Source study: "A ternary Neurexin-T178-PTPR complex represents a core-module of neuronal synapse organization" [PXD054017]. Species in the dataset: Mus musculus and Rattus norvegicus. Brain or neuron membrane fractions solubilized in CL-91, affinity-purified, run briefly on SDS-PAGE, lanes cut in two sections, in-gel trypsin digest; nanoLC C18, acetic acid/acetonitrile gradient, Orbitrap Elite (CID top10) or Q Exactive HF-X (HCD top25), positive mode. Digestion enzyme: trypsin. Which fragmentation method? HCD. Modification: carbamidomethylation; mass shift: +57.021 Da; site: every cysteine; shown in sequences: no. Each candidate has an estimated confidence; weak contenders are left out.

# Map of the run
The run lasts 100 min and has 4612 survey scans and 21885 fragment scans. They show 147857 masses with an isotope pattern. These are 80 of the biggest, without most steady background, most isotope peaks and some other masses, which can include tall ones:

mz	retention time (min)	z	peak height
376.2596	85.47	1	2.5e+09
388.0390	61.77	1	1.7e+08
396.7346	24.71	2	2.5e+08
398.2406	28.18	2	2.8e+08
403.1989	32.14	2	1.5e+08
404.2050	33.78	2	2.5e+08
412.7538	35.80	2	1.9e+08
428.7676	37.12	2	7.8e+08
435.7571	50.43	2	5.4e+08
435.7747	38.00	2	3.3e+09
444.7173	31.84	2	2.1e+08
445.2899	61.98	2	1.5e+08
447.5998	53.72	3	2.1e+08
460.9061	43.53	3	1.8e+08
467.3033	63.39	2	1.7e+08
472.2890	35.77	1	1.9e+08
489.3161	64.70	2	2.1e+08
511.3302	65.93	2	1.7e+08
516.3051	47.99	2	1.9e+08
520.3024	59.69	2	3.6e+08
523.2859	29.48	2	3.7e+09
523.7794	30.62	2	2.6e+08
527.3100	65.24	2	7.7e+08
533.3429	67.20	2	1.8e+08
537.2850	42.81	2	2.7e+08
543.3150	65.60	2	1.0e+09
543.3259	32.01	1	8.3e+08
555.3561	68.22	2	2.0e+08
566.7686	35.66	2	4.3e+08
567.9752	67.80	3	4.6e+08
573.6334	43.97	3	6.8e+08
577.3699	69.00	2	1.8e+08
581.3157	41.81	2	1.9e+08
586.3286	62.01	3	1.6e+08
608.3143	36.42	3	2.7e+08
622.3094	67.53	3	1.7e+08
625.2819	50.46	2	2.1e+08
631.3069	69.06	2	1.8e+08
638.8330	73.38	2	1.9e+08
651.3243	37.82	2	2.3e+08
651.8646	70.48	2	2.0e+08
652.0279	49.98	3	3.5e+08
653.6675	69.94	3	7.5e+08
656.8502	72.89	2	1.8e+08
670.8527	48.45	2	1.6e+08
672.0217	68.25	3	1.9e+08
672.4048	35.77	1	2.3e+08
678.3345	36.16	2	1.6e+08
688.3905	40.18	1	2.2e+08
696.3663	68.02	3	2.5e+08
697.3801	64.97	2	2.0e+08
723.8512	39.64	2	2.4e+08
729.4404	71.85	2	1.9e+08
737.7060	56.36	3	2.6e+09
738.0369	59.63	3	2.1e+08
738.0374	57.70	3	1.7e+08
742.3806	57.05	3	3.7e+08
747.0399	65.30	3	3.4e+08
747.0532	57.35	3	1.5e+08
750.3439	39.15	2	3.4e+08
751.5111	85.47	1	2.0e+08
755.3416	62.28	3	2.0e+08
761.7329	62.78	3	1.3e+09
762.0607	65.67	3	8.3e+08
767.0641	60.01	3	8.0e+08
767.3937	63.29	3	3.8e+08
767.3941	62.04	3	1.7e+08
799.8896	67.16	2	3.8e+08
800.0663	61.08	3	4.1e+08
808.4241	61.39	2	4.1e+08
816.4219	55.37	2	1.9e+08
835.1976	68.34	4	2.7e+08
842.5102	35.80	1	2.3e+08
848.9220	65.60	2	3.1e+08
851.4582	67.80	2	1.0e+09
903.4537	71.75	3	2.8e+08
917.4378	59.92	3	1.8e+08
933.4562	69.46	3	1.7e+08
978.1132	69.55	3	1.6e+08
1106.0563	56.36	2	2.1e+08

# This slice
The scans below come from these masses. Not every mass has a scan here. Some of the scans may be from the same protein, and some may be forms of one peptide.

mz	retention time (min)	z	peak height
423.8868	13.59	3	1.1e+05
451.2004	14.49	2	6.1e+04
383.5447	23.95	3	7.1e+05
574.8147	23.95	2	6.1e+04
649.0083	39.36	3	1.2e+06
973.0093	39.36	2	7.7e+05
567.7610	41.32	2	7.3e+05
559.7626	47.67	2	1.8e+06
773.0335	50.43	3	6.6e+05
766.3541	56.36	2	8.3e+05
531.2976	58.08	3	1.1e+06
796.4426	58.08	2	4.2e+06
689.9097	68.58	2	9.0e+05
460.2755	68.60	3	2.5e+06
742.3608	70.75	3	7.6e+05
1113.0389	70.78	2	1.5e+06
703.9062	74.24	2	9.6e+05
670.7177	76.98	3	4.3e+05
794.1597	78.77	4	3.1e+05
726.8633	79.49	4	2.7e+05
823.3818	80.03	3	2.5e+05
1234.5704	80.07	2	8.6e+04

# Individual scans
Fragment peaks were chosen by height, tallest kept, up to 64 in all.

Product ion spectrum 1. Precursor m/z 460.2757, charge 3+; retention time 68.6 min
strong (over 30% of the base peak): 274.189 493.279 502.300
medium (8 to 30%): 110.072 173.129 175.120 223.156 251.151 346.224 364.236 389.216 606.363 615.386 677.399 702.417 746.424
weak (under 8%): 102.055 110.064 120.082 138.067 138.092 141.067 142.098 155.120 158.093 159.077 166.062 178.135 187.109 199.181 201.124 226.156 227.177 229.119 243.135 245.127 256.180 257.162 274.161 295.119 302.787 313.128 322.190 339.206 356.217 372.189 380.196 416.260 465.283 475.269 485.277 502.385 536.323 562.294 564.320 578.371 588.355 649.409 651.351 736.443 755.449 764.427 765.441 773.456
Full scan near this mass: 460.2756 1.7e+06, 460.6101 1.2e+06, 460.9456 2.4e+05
Proposed sequence: HILELASILDVR
Estimated confidence: 0.99
Next best: none
Assigned peaks: 175.120 [y1], 274.189 [y2], 389.216 [y3], 502.300 [y4], 615.386 [y5], 702.417 [y6], 773.456 [y7], 251.151 [b2], 364.236 [b3], 493.279 [b4], 606.363 [b5], 677.399 [b6], 339.206 [b6^2], 764.427 [b7], 158.093 [y1-NH3], 256.180 [y2-H2O], 257.162 [y2-NH3], 372.189 [y3-NH3], 485.277 [y4-NH3], 755.449 [y7-H2O], 346.224 [b3-H2O], 475.269 [b4-H2O], 588.355 [b5-H2O], 746.424 [b7-H2O], 223.156 [a2], 465.283 [a4], 578.371 [a5], 649.409 [a6], 736.443 [a7], 141.067 [AS-H2O internal], 159.077 [AS internal], 173.129 [SI-CO internal], 199.181 [IL-CO internal], 201.124 [SI internal], 227.177 [IL internal], 229.119 [LD internal], 243.135 [LE internal], 356.217 [ILE internal], 102.055 [Imm-E], 110.072 [Imm-H]

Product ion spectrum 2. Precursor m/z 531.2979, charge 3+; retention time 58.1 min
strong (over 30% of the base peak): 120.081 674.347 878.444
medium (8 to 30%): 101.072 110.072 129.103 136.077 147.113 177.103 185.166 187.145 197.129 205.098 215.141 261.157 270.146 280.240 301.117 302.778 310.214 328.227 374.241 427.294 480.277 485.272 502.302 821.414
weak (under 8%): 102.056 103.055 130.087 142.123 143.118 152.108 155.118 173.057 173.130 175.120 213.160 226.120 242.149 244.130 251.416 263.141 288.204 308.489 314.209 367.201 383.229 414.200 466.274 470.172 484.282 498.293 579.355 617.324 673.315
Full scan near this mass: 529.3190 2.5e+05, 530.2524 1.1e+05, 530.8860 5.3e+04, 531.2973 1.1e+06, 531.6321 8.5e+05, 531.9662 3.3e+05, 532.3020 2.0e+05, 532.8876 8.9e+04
Proposed sequence: LTIVSTVGFGDQINK
Estimated confidence: 0.99
Next best: none
Assigned peaks: 147.113 [y1], 261.157 [y2], 374.241 [y3], 502.302 [y4], 617.324 [y5], 674.347 [y6], 821.414 [y7], 878.444 [y8], 215.141 [b2], 328.227 [b3], 427.294 [b4], 129.103 [y1-H2O], 130.087 [y1-NH3], 244.130 [y2-NH3], 485.272 [y4-NH3], 197.129 [b2-H2O], 310.214 [b3-H2O], 187.145 [a2], 173.057 [GD internal], 177.103 [GF-CO internal], 185.166 [IV-CO internal], 205.098 [GF internal], 213.160 [IV internal], 242.149 [QI internal], 301.117 [GDQ internal], 314.209 [TIV internal], 414.200 [GDQI internal], 101.072 [Imm-Q], 120.081 [Imm-F]

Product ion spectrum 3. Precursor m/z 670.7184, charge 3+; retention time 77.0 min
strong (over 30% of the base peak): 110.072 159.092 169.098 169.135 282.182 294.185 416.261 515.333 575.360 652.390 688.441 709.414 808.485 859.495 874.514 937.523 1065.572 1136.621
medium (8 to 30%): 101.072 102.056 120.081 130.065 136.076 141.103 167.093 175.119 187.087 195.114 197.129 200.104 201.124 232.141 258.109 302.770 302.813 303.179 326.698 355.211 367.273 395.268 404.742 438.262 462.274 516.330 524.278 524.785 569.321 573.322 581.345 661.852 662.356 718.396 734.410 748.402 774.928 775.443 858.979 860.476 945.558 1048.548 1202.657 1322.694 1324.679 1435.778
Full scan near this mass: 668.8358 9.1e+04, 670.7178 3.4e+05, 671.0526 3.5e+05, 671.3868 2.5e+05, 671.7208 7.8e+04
Proposed sequence: PPVPALLWAQEVGHVLAGR
Estimated confidence: 0.99
Next best: none
Assigned peaks: 175.119 [y1], 232.141 [y2], 303.179 [y3], 416.261 [y4], 515.333 [y5], 652.390 [y6], 326.698 [y6^2], 709.414 [y7], 355.211 [y7^2], 808.485 [y8], 404.742 [y8^2], 937.523 [y9], 1065.572 [y10], 1136.621 [y11], 1322.694 [y12], 661.852 [y12^2], 1435.778 [y13], 718.396 [y13^2], 774.928 [y14^2], 858.979 [y16^2], 195.114 [b2], 294.185 [b3], 462.274 [b5], 575.360 [b6], 688.441 [b7], 874.514 [b8], 945.558 [b9], 1202.657 [b11], 748.402 [b14^2], 1048.548 [y10-NH3], 524.785 [y10-NH3^2], 141.103 [PA-CO internal], 169.098 [PA internal], 169.135 [PV-CO internal], 197.129 [PV internal], 200.104 [AQ internal], 258.109 [QE internal], 282.182 [PAL internal], 395.268 [PALL internal], 581.345 [PALLW internal], 101.072 [Imm-Q], 102.056 [Imm-E], 110.072 [Imm-H], 159.092 [Imm-W], 662.356 [y12^2 13C]

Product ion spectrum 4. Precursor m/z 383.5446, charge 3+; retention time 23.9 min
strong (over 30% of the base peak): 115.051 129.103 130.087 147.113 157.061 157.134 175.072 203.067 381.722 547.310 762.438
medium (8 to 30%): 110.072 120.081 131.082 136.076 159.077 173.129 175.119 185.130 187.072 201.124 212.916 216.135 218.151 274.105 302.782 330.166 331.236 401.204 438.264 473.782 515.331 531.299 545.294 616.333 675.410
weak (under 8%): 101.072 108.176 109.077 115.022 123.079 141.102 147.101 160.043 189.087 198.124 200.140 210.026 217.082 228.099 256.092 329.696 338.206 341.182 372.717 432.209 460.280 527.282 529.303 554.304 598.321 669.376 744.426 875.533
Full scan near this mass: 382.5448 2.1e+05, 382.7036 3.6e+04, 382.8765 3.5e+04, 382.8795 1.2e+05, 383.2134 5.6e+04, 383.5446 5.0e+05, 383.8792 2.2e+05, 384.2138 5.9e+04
Proposed sequence: SDAISKSELAK
Estimated confidence: 0.99
Next best: none
Assigned peaks: 147.113 [y1], 218.151 [y2], 331.236 [y3], 460.280 [y4], 547.310 [y5], 675.410 [y6], 338.206 [y6^2], 762.438 [y7], 381.722 [y7^2], 875.533 [y8], 438.264 [y8^2], 473.782 [y9^2], 531.299 [y10^2], 203.067 [b2], 274.105 [b3], 129.103 [y1-H2O], 130.087 [y1-NH3], 200.140 [y2-H2O], 201.124 [y2-NH3], 529.303 [y5-H2O], 329.696 [y6-NH3^2], 744.426 [y7-H2O], 372.717 [y7-H2O^2], 256.092 [b3-H2O], 175.072 [a2], 157.134 [AI-CO internal], 159.077 [DA-CO internal], 185.130 [AI internal], 187.072 [DA internal], 189.087 [SE-CO internal], 198.124 [SK-H2O internal], 216.135 [SK internal], 217.082 [SE internal], 330.166 [SEL internal], 401.204 [SELA internal], 432.209 [SKSE internal]

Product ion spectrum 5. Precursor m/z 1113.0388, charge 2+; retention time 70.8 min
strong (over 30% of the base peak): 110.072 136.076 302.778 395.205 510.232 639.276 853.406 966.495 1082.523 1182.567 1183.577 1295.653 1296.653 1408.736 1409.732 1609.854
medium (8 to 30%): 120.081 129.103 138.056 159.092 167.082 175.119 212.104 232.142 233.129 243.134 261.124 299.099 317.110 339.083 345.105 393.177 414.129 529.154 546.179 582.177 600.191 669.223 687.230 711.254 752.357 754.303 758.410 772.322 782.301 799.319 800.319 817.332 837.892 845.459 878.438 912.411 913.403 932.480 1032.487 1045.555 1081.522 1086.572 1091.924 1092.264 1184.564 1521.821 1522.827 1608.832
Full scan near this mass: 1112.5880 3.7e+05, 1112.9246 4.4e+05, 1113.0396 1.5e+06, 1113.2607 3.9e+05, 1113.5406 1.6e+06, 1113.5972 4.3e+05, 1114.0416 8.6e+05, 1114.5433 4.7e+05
Proposed sequence: GGSDNDASLIITDLTLEDYGR
Estimated confidence: 0.99
Next best: none
Assigned peaks: 175.119 [y1], 232.142 [y2], 395.205 [y3], 510.232 [y4], 639.276 [y5], 752.357 [y6], 853.406 [y7], 966.495 [y8], 1081.522 [y9], 1182.567 [y10], 1295.653 [y11], 1408.736 [y12], 1521.821 [y13], 317.110 [b4], 546.179 [b6], 817.332 [b9], 299.099 [b4-H2O], 414.129 [b5-NH3], 529.154 [b6-NH3], 600.191 [b7-NH3], 687.230 [b8-NH3], 799.319 [b9-H2O], 912.411 [b10-H2O], 913.403 [b10-NH3], 243.134 [LE internal], 345.105 [DND internal], 136.076 [Imm-Y], 1082.523 [y9 13C], 1183.577 [y10 13C], 1296.653 [y11 13C], 1409.732 [y12 13C], 1522.827 [y13 13C]

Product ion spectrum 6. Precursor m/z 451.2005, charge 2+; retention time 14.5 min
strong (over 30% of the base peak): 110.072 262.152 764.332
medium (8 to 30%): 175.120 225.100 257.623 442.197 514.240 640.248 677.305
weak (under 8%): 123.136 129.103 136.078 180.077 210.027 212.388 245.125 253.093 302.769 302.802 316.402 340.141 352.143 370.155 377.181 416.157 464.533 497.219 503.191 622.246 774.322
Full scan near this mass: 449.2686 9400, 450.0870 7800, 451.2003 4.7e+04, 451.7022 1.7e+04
Proposed sequence: HSYHDSR
Estimated confidence: 0.99
Next best: none
Assigned peaks: 175.120 [y1], 262.152 [y2], 377.181 [y3], 514.240 [y4], 257.623 [y4^2], 677.305 [y5], 764.332 [y6], 225.100 [b2], 640.248 [b5], 245.125 [y2-NH3], 497.219 [y4-NH3], 370.155 [b3-H2O], 622.246 [b5-H2O], 442.197 [precursor-H2O^2], 253.093 [HD internal], 416.157 [YHD internal], 503.191 [SYHD internal], 110.072 [Imm-H], 136.078 [Imm-Y]

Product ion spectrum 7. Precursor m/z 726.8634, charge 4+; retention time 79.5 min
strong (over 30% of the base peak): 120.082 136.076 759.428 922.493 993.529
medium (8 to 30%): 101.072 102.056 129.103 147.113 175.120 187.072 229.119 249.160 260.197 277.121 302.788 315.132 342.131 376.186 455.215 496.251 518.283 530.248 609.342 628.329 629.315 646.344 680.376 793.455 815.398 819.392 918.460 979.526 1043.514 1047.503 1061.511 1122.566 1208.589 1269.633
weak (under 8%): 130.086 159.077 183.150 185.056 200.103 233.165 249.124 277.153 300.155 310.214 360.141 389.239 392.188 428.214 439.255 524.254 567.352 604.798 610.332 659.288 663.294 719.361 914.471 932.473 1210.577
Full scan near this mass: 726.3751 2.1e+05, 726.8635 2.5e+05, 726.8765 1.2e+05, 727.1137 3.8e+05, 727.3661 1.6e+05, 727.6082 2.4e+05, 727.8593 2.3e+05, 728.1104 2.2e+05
Proposed sequence: EDSYKPIVEFIDAQFEAYLQEELK
Estimated confidence: 0.99
Next best: none
Assigned peaks: 147.113 [y1], 260.197 [y2], 389.239 [y3], 518.283 [y4], 646.344 [y5], 759.428 [y6], 922.493 [y7], 993.529 [y8], 1122.566 [y9], 1269.633 [y10], 932.473 [b8], 1061.511 [b9], 1208.589 [b10], 604.798 [b10^2], 129.103 [y1-H2O], 130.086 [y1-NH3], 628.329 [y5-H2O], 629.315 [y5-NH3], 815.398 [b7-H2O], 914.471 [b8-H2O], 1043.514 [b9-H2O], 102.056 [a1], 159.077 [DA-CO internal], 187.072 [DA internal], 200.103 [AQ internal], 229.119 [VE internal], 249.124 [EF-CO internal], 249.160 [YL-CO internal], 277.121 [EF internal], 277.153 [YL internal], 300.155 [IDA internal], 310.214 [PIV internal], 315.132 [DAQ internal], 376.186 [VEF internal], 428.214 [IDAQ internal], 439.255 [PIVE internal], 101.072 [Imm-Q], 120.082 [Imm-F], 136.076 [Imm-Y]

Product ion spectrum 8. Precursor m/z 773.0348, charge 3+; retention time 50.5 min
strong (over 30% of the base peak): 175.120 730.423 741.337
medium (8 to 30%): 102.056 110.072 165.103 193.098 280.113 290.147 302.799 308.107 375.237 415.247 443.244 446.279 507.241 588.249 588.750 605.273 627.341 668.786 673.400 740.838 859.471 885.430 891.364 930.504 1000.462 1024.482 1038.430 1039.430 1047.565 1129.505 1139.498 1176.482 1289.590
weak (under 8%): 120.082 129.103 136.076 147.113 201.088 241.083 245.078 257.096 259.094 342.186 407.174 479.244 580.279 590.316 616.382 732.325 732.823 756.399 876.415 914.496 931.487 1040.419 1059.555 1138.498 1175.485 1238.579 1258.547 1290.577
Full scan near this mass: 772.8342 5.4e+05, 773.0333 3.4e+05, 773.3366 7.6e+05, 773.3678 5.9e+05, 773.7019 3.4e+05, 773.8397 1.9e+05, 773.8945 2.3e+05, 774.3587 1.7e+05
Proposed sequence: LRIEDEEDEEEAEGGGLASLR
Estimated confidence: 0.99
Next best: none
Assigned peaks: 175.120 [y1], 375.237 [y3], 446.279 [y4], 616.382 [y6], 673.400 [y7], 730.423 [y8], 859.471 [y9], 930.504 [y10], 1059.555 [y11], 627.341 [b5], 756.399 [b6], 885.430 [b7], 1000.462 [b8], 1129.505 [b9], 1258.547 [b10], 102.056 [Imm-E]

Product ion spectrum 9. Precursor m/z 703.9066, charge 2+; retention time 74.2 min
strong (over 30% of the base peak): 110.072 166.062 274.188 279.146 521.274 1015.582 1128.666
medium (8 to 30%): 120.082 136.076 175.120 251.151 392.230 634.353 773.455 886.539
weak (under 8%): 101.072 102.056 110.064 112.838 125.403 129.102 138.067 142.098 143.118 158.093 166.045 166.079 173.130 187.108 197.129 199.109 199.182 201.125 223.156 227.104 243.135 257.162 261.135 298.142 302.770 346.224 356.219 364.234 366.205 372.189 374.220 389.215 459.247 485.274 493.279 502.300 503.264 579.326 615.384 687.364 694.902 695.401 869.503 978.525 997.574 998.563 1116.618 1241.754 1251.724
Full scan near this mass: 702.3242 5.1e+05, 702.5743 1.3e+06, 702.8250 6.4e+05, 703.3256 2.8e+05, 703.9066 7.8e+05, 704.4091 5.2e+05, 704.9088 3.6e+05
Against scan 1, this peptide measures about 27.99 Da heavier. Recurring here: scan 1's y1, y2, y3, y4, y5 and y7. Shifted by that mass: scan 1's b2 to 279.146, b3 to 392.230, b4 to 521.274, b5 to 634.353.
Proposed sequence: [+27.9949]-HILELASILDVR
Estimated confidence: 0.90
Next best: none
Assigned peaks: 175.120 [y1], 274.188 [y2], 389.215 [y3], 502.300 [y4], 615.384 [y5], 773.455 [y7], 886.539 [y8], 1015.582 [y9], 1128.666 [y10], 1241.754 [y11], 166.062 [b1], 279.146 [b2], 392.230 [b3], 521.274 [b4], 634.353 [b5], 158.093 [y1-NH3], 257.162 [y2-NH3], 372.189 [y3-NH3], 485.274 [y4-NH3], 997.574 [y9-H2O], 998.563 [y9-NH3], 261.135 [b2-H2O], 374.220 [b3-H2O], 503.264 [b4-H2O], 138.067 [a1], 251.151 [a2], 364.234 [a3], 493.279 [a4], 694.902 [precursor-H2O^2], 173.130 [SI-CO internal], 201.125 [SI internal], 243.135 [LE internal], 356.219 [ILE internal], 102.056 [Imm-E], 110.072 [Imm-H], 695.401 [precursor-H2O^2 13C]

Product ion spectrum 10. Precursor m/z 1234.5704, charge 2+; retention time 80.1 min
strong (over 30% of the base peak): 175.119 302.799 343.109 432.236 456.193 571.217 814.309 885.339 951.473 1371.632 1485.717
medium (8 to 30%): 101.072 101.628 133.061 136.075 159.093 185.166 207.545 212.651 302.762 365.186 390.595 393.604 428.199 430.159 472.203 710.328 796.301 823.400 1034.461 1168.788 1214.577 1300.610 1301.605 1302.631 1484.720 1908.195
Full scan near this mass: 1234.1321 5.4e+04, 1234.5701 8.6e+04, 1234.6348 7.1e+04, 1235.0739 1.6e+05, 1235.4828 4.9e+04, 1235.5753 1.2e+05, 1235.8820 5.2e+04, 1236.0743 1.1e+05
Proposed sequence: [-17.0265]-QACLDQDAVIASFDQLYDAWR
Estimated confidence: 0.99
Next best: none
Assigned peaks: 175.119 [y1], 432.236 [y3], 710.328 [y5], 823.400 [y6], 951.473 [y7], 1300.610 [y10], 1371.632 [y11], 1484.720 [y12], 343.109 [b3], 456.193 [b4], 571.217 [b5], 814.309 [b7], 885.339 [b8], 796.301 [b7-H2O], 428.199 [a4], 430.159 [DQDA internal], 472.203 [LDQD internal], 101.072 [Imm-Q], 136.075 [Imm-Y], 159.093 [Imm-W], 1301.605 [y10 13C]

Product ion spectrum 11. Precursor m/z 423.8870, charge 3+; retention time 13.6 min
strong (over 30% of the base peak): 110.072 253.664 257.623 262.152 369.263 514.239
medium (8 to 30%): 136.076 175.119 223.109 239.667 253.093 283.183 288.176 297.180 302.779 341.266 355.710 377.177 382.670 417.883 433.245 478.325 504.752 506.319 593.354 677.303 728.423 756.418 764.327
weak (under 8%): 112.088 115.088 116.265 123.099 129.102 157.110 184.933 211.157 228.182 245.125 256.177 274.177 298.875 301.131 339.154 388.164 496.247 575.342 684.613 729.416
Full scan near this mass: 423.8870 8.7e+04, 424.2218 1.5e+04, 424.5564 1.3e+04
Compared with scan 6, the neutral mass is about 368.25 Da heavier. Shared peaks include that scan's y1, y2, y3, y4, y4^2, y5 and y6. Shifted by that mass: that scan's b2 to 593.354 (b5 here).
Proposed sequence: RVLHSYHDSR
Estimated confidence: 0.99
Next best: none
Assigned peaks: 175.119 [y1], 262.152 [y2], 377.177 [y3], 514.239 [y4], 257.623 [y4^2], 677.303 [y5], 339.154 [y5^2], 764.327 [y6], 382.670 [y6^2], 256.177 [b2], 369.263 [b3], 506.319 [b4], 253.664 [b4^2], 593.354 [b5], 297.180 [b5^2], 756.418 [b6], 504.752 [b8^2], 157.110 [y1-H2O], 245.125 [y2-NH3], 575.342 [b5-H2O], 288.176 [b5-H2O^2], 496.247 [b8-NH3^2], 228.182 [a2], 341.266 [a3], 478.325 [a4], 728.423 [a6], 417.883 [precursor-H2O^3], 253.093 [HD internal], 301.131 [YH internal], 388.164 [HSY internal], 110.072 [Imm-H], 112.088 [Imm-R-NH3], 136.076 [Imm-Y]

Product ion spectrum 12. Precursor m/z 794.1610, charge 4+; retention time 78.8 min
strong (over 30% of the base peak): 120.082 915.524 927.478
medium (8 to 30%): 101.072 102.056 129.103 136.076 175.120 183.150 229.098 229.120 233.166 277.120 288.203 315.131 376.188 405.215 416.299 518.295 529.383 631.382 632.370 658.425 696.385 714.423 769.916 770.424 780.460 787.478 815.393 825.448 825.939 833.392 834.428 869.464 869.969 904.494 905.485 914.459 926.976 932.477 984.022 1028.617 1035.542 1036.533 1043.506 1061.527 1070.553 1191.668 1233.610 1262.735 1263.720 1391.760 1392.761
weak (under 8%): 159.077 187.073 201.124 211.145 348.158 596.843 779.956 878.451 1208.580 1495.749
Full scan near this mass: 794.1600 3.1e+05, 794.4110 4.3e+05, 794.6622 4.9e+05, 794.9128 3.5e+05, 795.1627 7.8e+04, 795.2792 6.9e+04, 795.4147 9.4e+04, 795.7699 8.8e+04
Relative to scan 7, this peptide measures about 269.19 Da heavier. Shared peaks include that scan's b8, b9 and b10. Shifted by that mass: that scan's y1 to 416.299 (y3 here), y2 to 529.383 (y4 here), y3 to 658.425 (y5 here), y4 to 787.478 (y6 here), y5 to 915.524 (y7 here).
Proposed sequence: EDSYKPIVEFIDAQFEAYLQEELKIR
Estimated confidence: 0.99
Next best: none
Assigned peaks: 175.120 [y1], 288.203 [y2], 416.299 [y3], 529.383 [y4], 658.425 [y5], 787.478 [y6], 915.524 [y7], 1028.617 [y8], 1191.668 [y9], 1262.735 [y10], 1391.760 [y11], 696.385 [y11^2], 769.916 [y12^2], 869.464 [y14^2], 926.976 [y15^2], 833.392 [b7], 932.477 [b8], 1061.527 [b9], 1208.580 [b10], 815.393 [b7-H2O], 914.459 [b8-H2O], 1043.506 [b9-H2O], 102.056 [a1], 159.077 [DA-CO internal], 183.150 [PI-CO internal], 187.073 [DA internal], 201.124 [VE-CO internal], 211.145 [PI internal], 229.120 [VE internal], 277.120 [EF internal], 315.131 [DAQ internal], 348.158 [FEA internal], 376.188 [VEF internal], 405.215 [YLQ internal], 101.072 [Imm-Q], 120.082 [Imm-F], 136.076 [Imm-Y], 770.424 [y12^2 13C], 869.969 [y14^2 13C], 927.478 [y15^2 13C], 1392.761 [y11 13C]

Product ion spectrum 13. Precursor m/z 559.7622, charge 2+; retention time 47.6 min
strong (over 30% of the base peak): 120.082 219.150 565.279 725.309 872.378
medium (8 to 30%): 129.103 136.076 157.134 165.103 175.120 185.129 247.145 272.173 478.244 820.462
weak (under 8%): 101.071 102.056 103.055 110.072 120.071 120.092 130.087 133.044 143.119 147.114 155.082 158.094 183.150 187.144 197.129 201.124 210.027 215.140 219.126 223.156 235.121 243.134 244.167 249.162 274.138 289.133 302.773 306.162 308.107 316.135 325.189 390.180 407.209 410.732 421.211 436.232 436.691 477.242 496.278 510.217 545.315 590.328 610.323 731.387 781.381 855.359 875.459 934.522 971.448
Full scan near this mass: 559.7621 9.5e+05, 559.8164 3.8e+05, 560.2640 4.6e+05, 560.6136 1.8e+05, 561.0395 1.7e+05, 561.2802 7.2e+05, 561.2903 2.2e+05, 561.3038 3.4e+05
Proposed sequence: FVFCSATMR
Estimated confidence: 0.99
Next best: none
Assigned peaks: 175.120 [y1], 306.162 [y2], 407.209 [y3], 478.244 [y4], 565.279 [y5], 725.309 [y6], 872.378 [y7], 436.691 [y7^2], 971.448 [y8], 247.145 [b2], 158.094 [y1-NH3], 289.133 [y2-NH3], 390.180 [y3-NH3], 274.138 [y5-H2O^2], 855.359 [y7-NH3], 219.150 [a2], 308.107 [FC internal], 120.082 [Imm-F], 133.044 [Imm-C(cam)]

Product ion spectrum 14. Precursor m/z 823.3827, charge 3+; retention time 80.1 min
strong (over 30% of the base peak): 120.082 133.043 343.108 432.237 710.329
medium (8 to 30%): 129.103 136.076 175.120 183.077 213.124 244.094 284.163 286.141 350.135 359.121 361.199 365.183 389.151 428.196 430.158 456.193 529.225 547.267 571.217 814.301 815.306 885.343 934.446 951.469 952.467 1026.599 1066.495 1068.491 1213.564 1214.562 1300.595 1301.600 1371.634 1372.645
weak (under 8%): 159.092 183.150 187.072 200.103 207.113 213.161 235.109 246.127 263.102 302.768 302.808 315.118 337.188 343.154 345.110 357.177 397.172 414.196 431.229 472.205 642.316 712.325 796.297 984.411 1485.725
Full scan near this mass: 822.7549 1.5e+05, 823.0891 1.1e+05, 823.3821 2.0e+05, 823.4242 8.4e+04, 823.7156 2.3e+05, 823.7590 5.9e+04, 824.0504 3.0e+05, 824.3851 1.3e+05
Same neutral mass as scan 10, at another charge and at about the same time. The peaks in common include that scan's b7, b8, y1, y3, y5, y7, y10 and y11.
Proposed sequence: [-17.0265]-QACLDQDAVIASFDQLYDAWR
Estimated confidence: 0.99
Next best: none
Assigned peaks: 175.120 [y1], 361.199 [y2], 432.237 [y3], 547.267 [y4], 710.329 [y5], 951.469 [y7], 1066.495 [y8], 1213.564 [y9], 1300.595 [y10], 1371.634 [y11], 183.077 [b2], 343.108 [b3], 456.193 [b4], 571.217 [b5], 814.301 [b7], 885.343 [b8], 984.411 [b9], 934.446 [y7-NH3], 796.297 [b7-H2O], 428.196 [a4], 187.072 [DA internal], 207.113 [SF-CO internal], 213.161 [VI internal], 235.109 [SF internal], 244.094 [DQ internal], 263.102 [FD internal], 286.141 [DAV internal], 350.135 [SFD internal], 357.177 [LDQ internal], 359.121 [DQD internal], 389.151 [CLD internal], 414.196 [QDAV internal], 430.158 [DQDA internal], 472.205 [LDQD internal], 120.082 [Imm-F], 133.043 [Imm-C(cam)], 136.076 [Imm-Y], 159.092 [Imm-W], 952.467 [y7 13C], 1214.562 [y9 13C]

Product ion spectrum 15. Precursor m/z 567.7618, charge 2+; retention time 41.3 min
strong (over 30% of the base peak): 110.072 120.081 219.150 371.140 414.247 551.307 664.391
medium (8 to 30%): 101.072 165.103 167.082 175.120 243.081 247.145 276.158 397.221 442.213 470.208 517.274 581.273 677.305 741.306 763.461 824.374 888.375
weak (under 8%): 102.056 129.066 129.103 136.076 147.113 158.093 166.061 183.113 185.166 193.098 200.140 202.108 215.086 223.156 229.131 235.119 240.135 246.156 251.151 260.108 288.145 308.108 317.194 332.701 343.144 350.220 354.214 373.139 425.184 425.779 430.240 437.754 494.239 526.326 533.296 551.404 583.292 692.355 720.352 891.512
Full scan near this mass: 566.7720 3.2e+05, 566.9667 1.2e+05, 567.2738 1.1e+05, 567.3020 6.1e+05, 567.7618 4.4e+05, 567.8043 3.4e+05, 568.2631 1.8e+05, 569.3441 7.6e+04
Relative to scan 13, the neutral mass is about 16.00 Da heavier. Recurring here: that scan's b2 and y1. Shifted by that mass: that scan's y4 to 494.239, y5 to 581.273, y6 to 741.306, y7 to 888.375.
Proposed sequence: FVFCSATM[+15.9949]R
Estimated confidence: 0.99
Next best: none
Assigned peaks: 175.120 [y1], 494.239 [y4], 581.273 [y5], 741.306 [y6], 888.375 [y7], 247.145 [b2], 158.093 [y1-NH3], 430.240 [y4-CH4SO], 517.274 [y5-CH4SO], 677.305 [y6-CH4SO], 824.374 [y7-CH4SO], 219.150 [a2], 120.081 [Imm-F]

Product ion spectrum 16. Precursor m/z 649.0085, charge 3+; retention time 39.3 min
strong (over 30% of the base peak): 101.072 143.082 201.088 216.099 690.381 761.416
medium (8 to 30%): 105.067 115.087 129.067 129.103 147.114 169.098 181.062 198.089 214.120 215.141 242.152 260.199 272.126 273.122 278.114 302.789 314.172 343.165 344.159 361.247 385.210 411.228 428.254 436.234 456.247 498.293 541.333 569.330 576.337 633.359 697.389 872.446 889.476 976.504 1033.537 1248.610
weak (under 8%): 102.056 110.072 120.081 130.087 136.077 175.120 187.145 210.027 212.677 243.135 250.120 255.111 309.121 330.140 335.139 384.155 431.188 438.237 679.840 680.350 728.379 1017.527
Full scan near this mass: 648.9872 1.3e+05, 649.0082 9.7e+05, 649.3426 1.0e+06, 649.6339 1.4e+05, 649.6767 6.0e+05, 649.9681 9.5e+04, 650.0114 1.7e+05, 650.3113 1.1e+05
Proposed sequence: AAAELLQSQGSQAGGSQTLK
Estimated confidence: 0.99
Next best: none
Assigned peaks: 147.114 [y1], 260.199 [y2], 361.247 [y3], 576.337 [y5], 633.359 [y6], 690.381 [y7], 761.416 [y8], 889.476 [y9], 976.504 [y10], 1033.537 [y11], 1248.610 [y13], 143.082 [b2], 214.120 [b3], 343.165 [b4], 456.247 [b5], 569.330 [b6], 697.389 [b7], 129.103 [y1-H2O], 130.087 [y1-NH3], 872.446 [y9-NH3], 436.234 [y9-H2O^2], 679.840 [y14-H2O^2], 438.237 [b5-H2O], 115.087 [a2], 428.254 [a5], 541.333 [a6], 129.067 [AG internal], 187.145 [TL-CO internal], 198.089 [QS-H2O internal], 201.088 [AE internal], 215.141 [TL internal], 216.099 [QS internal], 242.152 [LQ internal], 243.135 [EL internal], 255.111 [SQG-H2O internal], 272.126 [AAE internal], 273.122 [SQG internal], 314.172 [AEL internal], 330.140 [GGSQ internal], 344.159 [QSQ internal], 385.210 [AAEL internal], 101.072 [Imm-Q], 102.056 [Imm-E]

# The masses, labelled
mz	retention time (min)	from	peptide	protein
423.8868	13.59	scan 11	RVLHSYHDSR	Septin6
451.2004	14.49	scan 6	HSYHDSR	Septin6
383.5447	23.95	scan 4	SDAISKSELAK	Septin6
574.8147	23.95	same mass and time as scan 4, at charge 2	SDAISKSELAK	Septin6
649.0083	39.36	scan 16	AAAELLQSQGSQAGGSQTLK	Septin6
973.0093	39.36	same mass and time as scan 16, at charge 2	AAAELLQSQGSQAGGSQTLK	Septin6
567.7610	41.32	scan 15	FVFCSATM[+15.9949]R	Scai
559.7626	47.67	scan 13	FVFCSATMR	Scai
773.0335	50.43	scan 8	LRIEDEEDEEEAEGGGLASLR	Gpr162
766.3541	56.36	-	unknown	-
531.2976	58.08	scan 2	LTIVSTVGFGDQINK	Septin6
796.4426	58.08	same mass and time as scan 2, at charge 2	LTIVSTVGFGDQINK	Septin6
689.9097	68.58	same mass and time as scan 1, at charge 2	HILELASILDVR	Scai
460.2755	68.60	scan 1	HILELASILDVR	Scai
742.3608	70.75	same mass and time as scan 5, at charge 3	GGSDNDASLIITDLTLEDYGR	Hapln1
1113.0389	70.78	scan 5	GGSDNDASLIITDLTLEDYGR	Hapln1
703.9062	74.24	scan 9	[+27.9949]-HILELASILDVR	Scai
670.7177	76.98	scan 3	PPVPALLWAQEVGHVLAGR	Bscl2
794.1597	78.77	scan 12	EDSYKPIVEFIDAQFEAYLQEELKIR	Septin6
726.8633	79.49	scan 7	EDSYKPIVEFIDAQFEAYLQEELK	Septin6
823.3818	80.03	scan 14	[-17.0265]-QACLDQDAVIASFDQLYDAWR	Hapln1
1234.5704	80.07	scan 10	[-17.0265]-QACLDQDAVIASFDQLYDAWR	Hapln1

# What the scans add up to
- Scans 1, 9, 13 and 15: 2 peptides of Protein SCAI (Scai, Q8C8N2, Mus musculus). These scans cover residues 544-552 and 584-595 of its 606 residues.
- Scans 2, 4, 6, 7, 11, 12 and 16: 7 peptides of Septin-6 (Septin6, Q9R1T4, Mus musculus). These scans cover residues 97-147, 186-196 and 401-420 of its 434 residues.
- Scans 5, 10 and 14: 2 peptides of Hyaluronan and proteoglycan link protein 1 (Hapln1, P03994, Rattus norvegicus). These scans cover residues 116-136 and 179-199 of its 354 residues.